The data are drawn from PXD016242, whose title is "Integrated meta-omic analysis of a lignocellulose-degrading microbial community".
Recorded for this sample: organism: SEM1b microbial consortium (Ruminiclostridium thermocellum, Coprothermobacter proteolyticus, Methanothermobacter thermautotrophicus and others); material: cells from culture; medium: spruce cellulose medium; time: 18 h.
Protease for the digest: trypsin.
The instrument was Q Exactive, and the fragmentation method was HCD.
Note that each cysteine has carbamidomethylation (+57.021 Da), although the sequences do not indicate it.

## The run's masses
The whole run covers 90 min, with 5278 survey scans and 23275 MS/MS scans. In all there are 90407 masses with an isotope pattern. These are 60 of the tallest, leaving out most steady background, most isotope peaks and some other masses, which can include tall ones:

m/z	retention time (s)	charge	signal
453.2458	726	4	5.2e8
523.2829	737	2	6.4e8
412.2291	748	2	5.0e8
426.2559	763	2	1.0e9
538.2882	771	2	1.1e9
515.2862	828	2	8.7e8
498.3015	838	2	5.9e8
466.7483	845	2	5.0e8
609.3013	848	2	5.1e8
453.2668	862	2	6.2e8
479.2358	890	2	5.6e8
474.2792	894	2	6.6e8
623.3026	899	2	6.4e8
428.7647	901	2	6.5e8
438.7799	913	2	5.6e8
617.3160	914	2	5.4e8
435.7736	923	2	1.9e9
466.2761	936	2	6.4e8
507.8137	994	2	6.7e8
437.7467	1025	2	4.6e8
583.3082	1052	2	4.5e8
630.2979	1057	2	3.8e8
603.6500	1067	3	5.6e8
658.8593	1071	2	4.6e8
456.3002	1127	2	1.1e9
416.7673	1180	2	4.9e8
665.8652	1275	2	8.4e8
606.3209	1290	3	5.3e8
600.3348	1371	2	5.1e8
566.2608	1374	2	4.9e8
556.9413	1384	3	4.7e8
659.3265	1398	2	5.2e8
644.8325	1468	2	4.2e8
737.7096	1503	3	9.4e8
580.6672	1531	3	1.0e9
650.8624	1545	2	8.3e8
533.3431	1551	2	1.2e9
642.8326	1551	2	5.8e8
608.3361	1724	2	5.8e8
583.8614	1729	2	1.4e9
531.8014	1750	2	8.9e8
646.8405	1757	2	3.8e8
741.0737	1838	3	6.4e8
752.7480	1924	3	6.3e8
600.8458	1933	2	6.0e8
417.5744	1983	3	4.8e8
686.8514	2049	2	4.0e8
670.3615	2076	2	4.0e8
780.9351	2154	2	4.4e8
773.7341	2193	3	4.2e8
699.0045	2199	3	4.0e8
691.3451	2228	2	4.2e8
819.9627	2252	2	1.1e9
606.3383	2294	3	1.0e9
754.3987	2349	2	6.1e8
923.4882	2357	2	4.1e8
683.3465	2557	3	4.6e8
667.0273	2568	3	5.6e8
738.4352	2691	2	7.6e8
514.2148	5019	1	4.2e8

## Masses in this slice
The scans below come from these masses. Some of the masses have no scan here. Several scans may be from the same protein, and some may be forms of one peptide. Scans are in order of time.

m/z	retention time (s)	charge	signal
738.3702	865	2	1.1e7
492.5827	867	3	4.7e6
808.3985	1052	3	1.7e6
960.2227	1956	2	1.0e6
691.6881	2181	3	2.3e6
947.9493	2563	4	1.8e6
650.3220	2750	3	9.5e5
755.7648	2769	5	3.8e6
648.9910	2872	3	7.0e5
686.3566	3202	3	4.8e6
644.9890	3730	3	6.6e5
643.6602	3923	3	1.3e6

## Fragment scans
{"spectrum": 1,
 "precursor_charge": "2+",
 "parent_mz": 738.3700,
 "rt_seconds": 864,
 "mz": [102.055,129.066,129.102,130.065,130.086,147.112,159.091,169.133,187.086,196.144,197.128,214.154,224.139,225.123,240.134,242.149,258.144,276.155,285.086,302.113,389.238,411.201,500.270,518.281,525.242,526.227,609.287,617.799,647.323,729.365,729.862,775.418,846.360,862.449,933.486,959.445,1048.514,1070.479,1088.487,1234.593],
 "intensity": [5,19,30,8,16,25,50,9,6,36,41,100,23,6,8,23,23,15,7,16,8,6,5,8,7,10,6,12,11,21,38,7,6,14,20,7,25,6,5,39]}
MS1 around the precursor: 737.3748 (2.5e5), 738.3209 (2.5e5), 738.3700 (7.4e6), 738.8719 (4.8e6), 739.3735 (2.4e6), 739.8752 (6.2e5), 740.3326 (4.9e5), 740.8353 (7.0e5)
Labelled peaks: y1 +K at 147.112, y2 +E at 276.155, y3 +I at 389.238, y4 +E at 518.281, y5 +E at 647.323, y6 +K at 775.418, y7 +S at 862.449, y8 +A at 933.486, y9 +D at 1048.514, y10 +W at 1234.593, y10^2+ at 617.799, b2 +QI at 242.149, y1-H2O at 129.102, y1-NH3 at 130.086, y2-H2O at 258.144, y4-H2O at 500.270, y10-NH3^2+ at 609.287, b2-H2O at 224.139, b2-NH3 at 225.123, b3-NH3 at 411.201, b4-H2O at 525.242, b4-NH3 at 526.227, b9-NH3 at 1070.479, a2 at 214.154, parent-H2O^2+ at 729.365, parent-NH3^2+ at 729.862, int(WD) at 302.113, imm E at 102.055, imm W at 159.091
Suggested sequence: QIWDASKEEIEK
Match probability: 99%
Source protein: Putative creatinine amidohydrolase (Cst_c10320, L7VIX2, Thermoclostridium stercorarium)

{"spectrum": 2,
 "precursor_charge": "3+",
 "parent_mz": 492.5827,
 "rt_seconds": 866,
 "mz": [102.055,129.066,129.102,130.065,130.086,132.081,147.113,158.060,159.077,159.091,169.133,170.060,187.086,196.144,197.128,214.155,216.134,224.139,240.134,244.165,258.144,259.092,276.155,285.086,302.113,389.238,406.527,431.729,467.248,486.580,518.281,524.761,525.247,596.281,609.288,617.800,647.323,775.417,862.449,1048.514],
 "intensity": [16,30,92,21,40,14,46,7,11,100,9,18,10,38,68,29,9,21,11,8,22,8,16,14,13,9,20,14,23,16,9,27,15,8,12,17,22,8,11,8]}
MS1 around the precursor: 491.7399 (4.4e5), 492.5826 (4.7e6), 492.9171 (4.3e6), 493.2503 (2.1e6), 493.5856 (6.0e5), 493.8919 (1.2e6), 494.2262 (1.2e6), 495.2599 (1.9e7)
The same neutral mass as scan 1, in a different charge state and at about the same time. Shared peaks include that scan's y2, y3, y4, y5, y6, y7, y9 and y10^2+.
Labelled peaks: y1 +K at 147.113, y2 +E at 276.155, y3 +I at 389.238, y4 +E at 518.281, y5 +E at 647.323, y6 +K at 775.417, y7 +S at 862.449, y7^2+ at 431.729, y8^2+ +A at 467.248, y9 +D at 1048.514, y9^2+ at 524.761, y10^2+ +W at 617.800, y1-H2O at 129.102, y1-NH3 at 130.086, y2-H2O at 258.144, y10-NH3^2+ at 609.288, b2-H2O at 224.139, b4-H2O at 525.247, b5-H2O at 596.281, a2 at 214.155, parent-H2O^3+ at 486.580, int(AS) at 159.077, int(SK) at 216.134, int(EE) at 259.092, int(WD) at 302.113, imm E at 102.055, imm W at 159.091
Suggested sequence: QIWDASKEEIEK
Match probability: 99%
Source protein: Putative creatinine amidohydrolase (Cst_c10320, L7VIX2, Thermoclostridium stercorarium)

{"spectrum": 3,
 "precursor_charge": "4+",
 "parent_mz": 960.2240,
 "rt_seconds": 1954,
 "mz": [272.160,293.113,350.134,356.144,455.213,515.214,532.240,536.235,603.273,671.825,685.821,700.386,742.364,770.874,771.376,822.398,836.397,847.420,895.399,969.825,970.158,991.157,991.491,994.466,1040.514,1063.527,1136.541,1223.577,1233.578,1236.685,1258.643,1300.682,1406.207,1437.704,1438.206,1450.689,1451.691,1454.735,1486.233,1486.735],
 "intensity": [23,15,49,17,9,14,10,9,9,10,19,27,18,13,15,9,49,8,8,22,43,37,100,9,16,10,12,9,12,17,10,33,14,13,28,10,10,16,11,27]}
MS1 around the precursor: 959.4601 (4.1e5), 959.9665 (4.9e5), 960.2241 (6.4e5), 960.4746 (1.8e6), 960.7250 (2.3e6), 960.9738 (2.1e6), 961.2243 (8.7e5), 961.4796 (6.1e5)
Labelled peaks: none
Suggested sequence: not identified

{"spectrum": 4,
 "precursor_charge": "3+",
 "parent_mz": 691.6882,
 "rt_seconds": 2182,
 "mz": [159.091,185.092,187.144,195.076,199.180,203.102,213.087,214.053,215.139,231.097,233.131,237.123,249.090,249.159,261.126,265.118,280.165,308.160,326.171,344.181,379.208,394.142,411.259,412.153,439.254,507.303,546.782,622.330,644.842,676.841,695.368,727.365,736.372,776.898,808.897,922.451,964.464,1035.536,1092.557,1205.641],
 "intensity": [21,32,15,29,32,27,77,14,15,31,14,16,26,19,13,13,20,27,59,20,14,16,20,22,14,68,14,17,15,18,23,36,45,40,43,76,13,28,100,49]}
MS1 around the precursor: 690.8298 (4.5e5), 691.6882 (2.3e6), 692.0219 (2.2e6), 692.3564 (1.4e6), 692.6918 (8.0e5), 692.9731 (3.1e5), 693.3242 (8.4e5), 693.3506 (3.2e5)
Labelled peaks: y4 at 507.303, y5 +D at 622.330, y6 +N at 736.372, y7 +W at 922.451, y8 +L at 1035.536, y9 +G at 1092.557, y9^2+ at 546.782, y10 +L at 1205.641, y11^2+ +M(ox) at 676.841, y12^2+ +T at 727.365, y13^2+ +Y at 808.897, b2 +ET at 231.097, b3 +L at 344.181, y11-CH4SO^2+ at 644.842, y12-CH4SO^2+ at 695.368, y13-CH4SO^2+ at 776.898, b2-H2O at 213.087, b3-H2O at 326.171, b4-H2O at 439.254, a2 at 203.102, int(TL-CO) at 187.144, int(TL) at 215.139, int(M(ox)L-CO) at 233.131, int(YT-CO) at 237.123, int(TM(ox)) at 249.090, int(M(ox)L) at 261.126, int(YT) at 265.118, int(YTM(ox)-H2O) at 394.142, int(YTM(ox)) at 412.153, imm W at 159.091
Suggested sequence: ETLIYTM(ox)LGLWNDGFRK
Match probability: 99%
Source protein: Putative creatinine amidohydrolase (Cst_c10320, L7VIX2, Thermoclostridium stercorarium)

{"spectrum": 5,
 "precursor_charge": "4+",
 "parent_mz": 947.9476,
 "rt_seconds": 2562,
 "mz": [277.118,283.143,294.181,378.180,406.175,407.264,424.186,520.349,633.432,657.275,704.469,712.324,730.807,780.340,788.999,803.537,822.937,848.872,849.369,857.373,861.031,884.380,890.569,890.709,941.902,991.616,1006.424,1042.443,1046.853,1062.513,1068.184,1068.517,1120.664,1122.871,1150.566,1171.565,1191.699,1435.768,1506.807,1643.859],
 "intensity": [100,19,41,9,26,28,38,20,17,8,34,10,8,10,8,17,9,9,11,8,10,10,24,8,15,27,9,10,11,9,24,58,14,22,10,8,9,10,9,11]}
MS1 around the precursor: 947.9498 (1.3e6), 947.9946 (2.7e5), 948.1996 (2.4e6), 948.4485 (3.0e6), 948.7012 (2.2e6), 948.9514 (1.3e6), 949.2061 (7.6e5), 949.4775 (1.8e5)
Labelled peaks: y2 +FK at 294.181, y3 +L at 407.264, y4 +L at 520.349, y5 +L at 633.432, y6 +A at 704.469, y7 +V at 803.537, y8 +S at 890.569, y9 +T at 991.616, y10 +E at 1120.664, y11 +A at 1191.699, y13 +DE at 1435.768, y14 +A at 1506.807, y15 +H at 1643.859, y28^3+ at 1068.184, y30^3+ +FY at 1171.565, b2 +EF at 277.118, b3 +F at 424.186, b3-H2O at 406.175, int(PVDRED) at 712.324, y28^3+ isotope at 1068.517
Suggested sequence: EFFYPVDREDSM(ox)ETHFVHADEAETSVALLLFK
Match probability: 99%
Source protein: Putative creatinine amidohydrolase (Cst_c10320, L7VIX2, Thermoclostridium stercorarium)

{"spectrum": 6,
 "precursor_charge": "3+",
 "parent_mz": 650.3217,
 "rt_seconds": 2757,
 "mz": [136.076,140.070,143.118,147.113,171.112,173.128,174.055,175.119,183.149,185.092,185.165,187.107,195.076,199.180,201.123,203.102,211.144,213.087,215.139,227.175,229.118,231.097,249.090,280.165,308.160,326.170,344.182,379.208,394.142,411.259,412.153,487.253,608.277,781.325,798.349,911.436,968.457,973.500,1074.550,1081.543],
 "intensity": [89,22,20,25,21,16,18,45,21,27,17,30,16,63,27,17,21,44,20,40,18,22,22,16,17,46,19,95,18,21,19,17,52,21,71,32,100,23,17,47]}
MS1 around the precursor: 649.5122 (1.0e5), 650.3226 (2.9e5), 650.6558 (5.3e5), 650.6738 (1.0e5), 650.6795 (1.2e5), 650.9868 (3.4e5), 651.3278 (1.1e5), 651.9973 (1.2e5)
Relative to scan 4, the neutral mass is about 124.10 Da lighter. The peaks in common include scan 4's b2 and b3. Shifted by that mass: scan 4's y7 to 798.349 (y6 here), y8 to 911.436 (y7 here), y9 to 968.457 (y8 here), y10 to 1081.543 (y9 here).
Labelled peaks: y1 +R at 175.119, y3 +GF at 379.208, y5 +ND at 608.277, y6 +W(kyn) at 798.349, y7 +L at 911.436, y8 +G at 968.457, y9 +L at 1081.543, b2 +ET at 231.097, b3 +L at 344.182, y6-NH3 at 781.325, b2-H2O at 213.087, b3-H2O at 326.170, a2 at 203.102, int(LG-CO) at 143.118, int(LG) at 171.112, int(LI-CO) at 199.180, int(TL) at 215.139, int(LI) at 227.175, int(TM(ox)) at 249.090, int(YTM(ox)-H2O) at 394.142, int(YTM(ox)) at 412.153, imm Y at 136.076
Suggested sequence: ETLIYTM(ox)LGLW(kyn)NDGFR
Match probability: 90%
Source protein: Putative creatinine amidohydrolase (Cst_c10320, L7VIX2, Thermoclostridium stercorarium)

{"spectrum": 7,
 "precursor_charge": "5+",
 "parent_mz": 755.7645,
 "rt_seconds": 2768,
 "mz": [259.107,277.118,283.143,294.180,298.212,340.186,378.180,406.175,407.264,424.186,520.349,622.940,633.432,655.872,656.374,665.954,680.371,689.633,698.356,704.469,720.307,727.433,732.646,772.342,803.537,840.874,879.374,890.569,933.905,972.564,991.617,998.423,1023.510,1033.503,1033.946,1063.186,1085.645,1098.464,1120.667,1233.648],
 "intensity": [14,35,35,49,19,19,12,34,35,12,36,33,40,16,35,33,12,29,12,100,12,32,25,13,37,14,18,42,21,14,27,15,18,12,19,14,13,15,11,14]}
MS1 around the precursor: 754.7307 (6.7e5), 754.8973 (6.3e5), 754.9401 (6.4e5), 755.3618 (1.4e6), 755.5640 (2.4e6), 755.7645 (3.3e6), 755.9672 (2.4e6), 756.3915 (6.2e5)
Labelled peaks: y2 +FK at 294.180, y3 +L at 407.264, y4 +L at 520.349, y5 +L at 633.432, y6 +A at 704.469, y7 +V at 803.537, y8 +S at 890.569, y9 +T at 991.617, y10 +E at 1120.667, b2 +EF at 277.118, b3 +F at 424.186, b2-H2O at 259.107, b3-H2O at 406.175, int(ALL) at 298.212
Suggested sequence: EFFYPVDREDSMETHFVHADEAETSVALLLFK with an M+2 precursor
Match probability: 90%
Source protein: Putative creatinine amidohydrolase (Cst_c10320, L7VIX2, Thermoclostridium stercorarium)

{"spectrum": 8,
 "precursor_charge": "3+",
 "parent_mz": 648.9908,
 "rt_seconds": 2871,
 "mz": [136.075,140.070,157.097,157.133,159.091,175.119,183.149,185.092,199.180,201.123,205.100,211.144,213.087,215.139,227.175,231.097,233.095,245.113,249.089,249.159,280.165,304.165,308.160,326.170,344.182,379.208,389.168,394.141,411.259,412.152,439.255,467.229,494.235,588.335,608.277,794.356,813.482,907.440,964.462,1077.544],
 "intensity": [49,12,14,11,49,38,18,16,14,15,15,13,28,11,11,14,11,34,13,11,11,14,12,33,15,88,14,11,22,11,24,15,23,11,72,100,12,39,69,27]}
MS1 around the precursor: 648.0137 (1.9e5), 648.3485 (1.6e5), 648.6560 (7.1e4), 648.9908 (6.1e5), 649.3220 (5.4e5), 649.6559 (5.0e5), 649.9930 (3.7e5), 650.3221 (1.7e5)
Relative to scan 6, the neutral mass is about 3.99 Da lighter. Recurring here: scan 6's b2, b3, y1, y3 and y5. Shifted by that mass: that scan's y6 to 794.356, y7 to 907.440, y8 to 964.462, y9 to 1077.544.
Labelled peaks: y1 +R at 175.119, y3 +GF at 379.208, y4 +D at 494.235, y5 +N at 608.277, y6 +W at 794.356, y7 +L at 907.440, y8 +G at 964.462, y9 +L at 1077.544, b2 +ET at 231.097, b3 +L at 344.182, y6-NH3^2+ at 389.168, b2-H2O at 213.087, b3-H2O at 326.170, b4-H2O at 439.255, int(LI-CO) at 199.180, int(TL) at 215.139, int(LI) at 227.175, int(TM(ox)) at 249.089, int(YTM(ox)-H2O) at 394.141, int(YTM(ox)) at 412.152, imm Y at 136.075, imm W at 159.091
Suggested sequence: ETLIYTM(ox)LGLWNDGFR
Match probability: 99%
Source protein: Putative creatinine amidohydrolase (Cst_c10320, L7VIX2, Thermoclostridium stercorarium)

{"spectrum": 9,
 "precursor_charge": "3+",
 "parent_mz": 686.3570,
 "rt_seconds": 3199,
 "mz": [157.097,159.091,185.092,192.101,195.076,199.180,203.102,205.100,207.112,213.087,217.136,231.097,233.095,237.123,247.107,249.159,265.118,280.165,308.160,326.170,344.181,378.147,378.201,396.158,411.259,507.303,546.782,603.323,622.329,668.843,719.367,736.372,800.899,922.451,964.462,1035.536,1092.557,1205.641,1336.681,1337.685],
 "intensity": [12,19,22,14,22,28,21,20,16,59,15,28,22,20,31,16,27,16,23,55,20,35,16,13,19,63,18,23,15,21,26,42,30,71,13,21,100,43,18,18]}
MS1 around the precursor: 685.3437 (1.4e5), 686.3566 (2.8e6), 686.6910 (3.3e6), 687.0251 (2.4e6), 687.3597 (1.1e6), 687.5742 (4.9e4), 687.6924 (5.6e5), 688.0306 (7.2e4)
Compared with scan 4, the neutral mass is about 15.99 Da lighter. Shared peaks include scan 4's y4, y5, y6, y7, y8, y9, y9^2+ and y10. Shifted by that mass, divided by the ion's charge: scan 4's y11^2+ to 668.843, y12^2+ to 719.367, y13^2+ to 800.899.
Labelled peaks: y4 at 507.303, y5 +D at 622.329, y6 +N at 736.372, y7 +W at 922.451, y8 +L at 1035.536, y9 +G at 1092.557, y9^2+ at 546.782, y10 +L at 1205.641, y10^2+ at 603.323, y11 +M at 1336.681, y11^2+ at 668.843, y12^2+ +T at 719.367, y13^2+ +Y at 800.899, b2 +ET at 231.097, b3 +L at 344.181, b2-H2O at 213.087, b3-H2O at 326.170, a2 at 203.102, int(TM-CO) at 205.100, int(TM) at 233.095, int(YT-CO) at 237.123, int(YT-H2O) at 247.107, int(YT) at 265.118, int(YTM-H2O) at 378.147, int(IYT) at 378.201, int(YTM) at 396.158, imm W at 159.091, y11 isotope at 1337.685
Suggested sequence: ETLIYTMLGLWNDGFRK
Match probability: 99%
Source protein: Putative creatinine amidohydrolase (Cst_c10320, L7VIX2, Thermoclostridium stercorarium)

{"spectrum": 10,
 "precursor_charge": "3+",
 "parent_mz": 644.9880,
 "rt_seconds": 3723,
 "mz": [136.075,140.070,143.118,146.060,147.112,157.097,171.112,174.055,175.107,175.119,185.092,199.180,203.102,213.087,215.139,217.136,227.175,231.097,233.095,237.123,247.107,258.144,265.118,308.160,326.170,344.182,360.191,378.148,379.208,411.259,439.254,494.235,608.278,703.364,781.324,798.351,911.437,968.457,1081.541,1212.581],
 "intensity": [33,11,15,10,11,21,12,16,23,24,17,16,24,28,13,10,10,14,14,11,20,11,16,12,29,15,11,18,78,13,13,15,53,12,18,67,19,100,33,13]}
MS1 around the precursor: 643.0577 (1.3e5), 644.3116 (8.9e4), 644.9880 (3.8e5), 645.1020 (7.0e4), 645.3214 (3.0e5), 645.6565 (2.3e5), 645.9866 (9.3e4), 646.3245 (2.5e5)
Compared with scan 6, the neutral mass is about 16.00 Da lighter. The peaks in common include scan 6's b3, y1, y3, y5, y6, y7, y8 and y9.
Labelled peaks: y1 +R at 175.119, y3 +GF at 379.208, y4 +D at 494.235, y5 +N at 608.278, y6 +W(kyn) at 798.351, y7 +L at 911.437, y8 +G at 968.457, y9 +L at 1081.541, y10 +M at 1212.581, b2 +ET at 231.097, b3 +L at 344.182, y6-NH3 at 781.324, b2-H2O at 213.087, b3-H2O at 326.170, b4-H2O at 439.254, b6-H2O at 703.364, a2 at 203.102, int(LG-CO) at 143.118, int(LG) at 171.112, int(LI-CO) at 199.180, int(TL) at 215.139, int(LI) at 227.175, int(TM) at 233.095, int(YT-CO) at 237.123, int(YT-H2O) at 247.107, int(YT) at 265.118, imm Y at 136.075
Suggested sequence: ETLIYTMLGLW(kyn)NDGFR
Match probability: 90%
Source protein: Putative creatinine amidohydrolase (Cst_c10320, L7VIX2, Thermoclostridium stercorarium)

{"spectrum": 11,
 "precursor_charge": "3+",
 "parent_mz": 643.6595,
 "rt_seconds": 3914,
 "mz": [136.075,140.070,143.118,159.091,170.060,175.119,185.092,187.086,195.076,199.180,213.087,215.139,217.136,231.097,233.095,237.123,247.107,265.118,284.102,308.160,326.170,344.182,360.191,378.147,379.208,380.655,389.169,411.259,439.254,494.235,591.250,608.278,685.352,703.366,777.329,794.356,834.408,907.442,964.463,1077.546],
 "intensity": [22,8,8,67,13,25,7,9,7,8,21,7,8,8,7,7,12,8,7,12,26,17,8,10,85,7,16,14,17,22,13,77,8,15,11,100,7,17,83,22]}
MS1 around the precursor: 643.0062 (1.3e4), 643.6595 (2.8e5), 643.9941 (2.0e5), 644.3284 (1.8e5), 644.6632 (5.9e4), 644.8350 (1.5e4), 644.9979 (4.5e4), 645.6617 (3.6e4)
Against scan 10, the neutral mass is about 3.99 Da lighter. The peaks in common include scan 10's b2, b3, y1, y3, y4 and y5. Moved by the same mass: scan 10's y6 to 794.356, y7 to 907.442, y8 to 964.463, y9 to 1077.546.
Labelled peaks: y1 +R at 175.119, y3 +GF at 379.208, y4 +D at 494.235, y5 +N at 608.278, y6 +W at 794.356, y7 +L at 907.442, y8 +G at 964.463, y9 +L at 1077.546, b2 +ET at 231.097, b3 +L at 344.182, y5-NH3 at 591.250, y6-NH3 at 777.329, y6-NH3^2+ at 389.169, b2-H2O at 213.087, b3-H2O at 326.170, b4-H2O at 439.254, b6-H2O at 703.366, b7-H2O at 834.408, int(TL) at 215.139, int(TM) at 233.095, int(YT-CO) at 237.123, int(YT-H2O) at 247.107, int(YT) at 265.118, imm Y at 136.075, imm W at 159.091
Suggested sequence: ETLIYTMLGLWNDGFR
Match probability: 99%
Source protein: Putative creatinine amidohydrolase (Cst_c10320, L7VIX2, Thermoclostridium stercorarium)

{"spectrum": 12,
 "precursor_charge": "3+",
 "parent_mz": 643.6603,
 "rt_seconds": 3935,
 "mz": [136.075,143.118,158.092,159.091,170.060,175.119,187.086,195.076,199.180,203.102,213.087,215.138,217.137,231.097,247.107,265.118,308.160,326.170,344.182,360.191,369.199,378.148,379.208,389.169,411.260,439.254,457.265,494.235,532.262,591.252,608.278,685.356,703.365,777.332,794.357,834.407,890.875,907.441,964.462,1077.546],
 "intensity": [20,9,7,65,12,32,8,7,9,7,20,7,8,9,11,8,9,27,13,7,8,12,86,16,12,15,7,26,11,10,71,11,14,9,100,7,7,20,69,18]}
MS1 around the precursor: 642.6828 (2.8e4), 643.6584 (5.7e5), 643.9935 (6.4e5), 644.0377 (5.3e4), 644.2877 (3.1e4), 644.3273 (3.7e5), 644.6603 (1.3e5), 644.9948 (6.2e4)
Same precursor as scan 11 and at about the same time. Shared peaks include that scan's y1, y3, y4, y5, y6, y7, y8 and y9.
Labelled peaks: y1 +R at 175.119, y3 +GF at 379.208, y4 +D at 494.235, y5 +N at 608.278, y6 +W at 794.357, y7 +L at 907.441, y8 +G at 964.462, y9 +L at 1077.546, b2 +ET at 231.097, b3 +L at 344.182, b4 +I at 457.265, y1-NH3 at 158.092, y5-NH3 at 591.252, y6-NH3 at 777.332, y6-NH3^2+ at 389.169, b2-H2O at 213.087, b3-H2O at 326.170, b4-H2O at 439.254, b6-H2O at 703.365, b7-H2O at 834.407, a2 at 203.102, int(TL) at 215.138, int(YT-H2O) at 247.107, int(YT) at 265.118, imm Y at 136.075, imm W at 159.091
Suggested sequence: ETLIYTMLGLWNDGFR
Match probability: 99%
Source protein: Putative creatinine amidohydrolase (Cst_c10320, L7VIX2, Thermoclostridium stercorarium)

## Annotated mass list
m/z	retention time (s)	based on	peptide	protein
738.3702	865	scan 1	QIWDASKEEIEK	Putative creatinine amidohydrolase (L7VIX2)
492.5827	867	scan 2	QIWDASKEEIEK	Putative creatinine amidohydrolase (L7VIX2)
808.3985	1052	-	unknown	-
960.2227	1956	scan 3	unknown	-
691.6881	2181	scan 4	ETLIYTM(ox)LGLWNDGFRK	Putative creatinine amidohydrolase (L7VIX2)
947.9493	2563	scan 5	EFFYPVDREDSM(ox)ETHFVHADEAETSVALLLFK	Putative creatinine amidohydrolase (L7VIX2)
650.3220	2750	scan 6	ETLIYTM(ox)LGLW(kyn)NDGFR	Putative creatinine amidohydrolase (L7VIX2)
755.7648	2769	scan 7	EFFYPVDREDSMETHFVHADEAETSVALLLFK with an M+2 precursor	Putative creatinine amidohydrolase (L7VIX2)
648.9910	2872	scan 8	ETLIYTM(ox)LGLWNDGFR	Putative creatinine amidohydrolase (L7VIX2)
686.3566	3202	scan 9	ETLIYTMLGLWNDGFRK	Putative creatinine amidohydrolase (L7VIX2)
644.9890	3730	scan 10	ETLIYTMLGLW(kyn)NDGFR	Putative creatinine amidohydrolase (L7VIX2)
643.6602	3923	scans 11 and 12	ETLIYTMLGLWNDGFR	Putative creatinine amidohydrolase (L7VIX2)

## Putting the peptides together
- Scans 1, 2, 4, 5, 6, 7, 8, 9, 10, 11 and 12: 4 peptides of Putative creatinine amidohydrolase (Cst_c10320, L7VIX2, Thermoclostridium stercorarium). These scans cover residues 29-40, 151-167 and 208-239 of its 372 residues.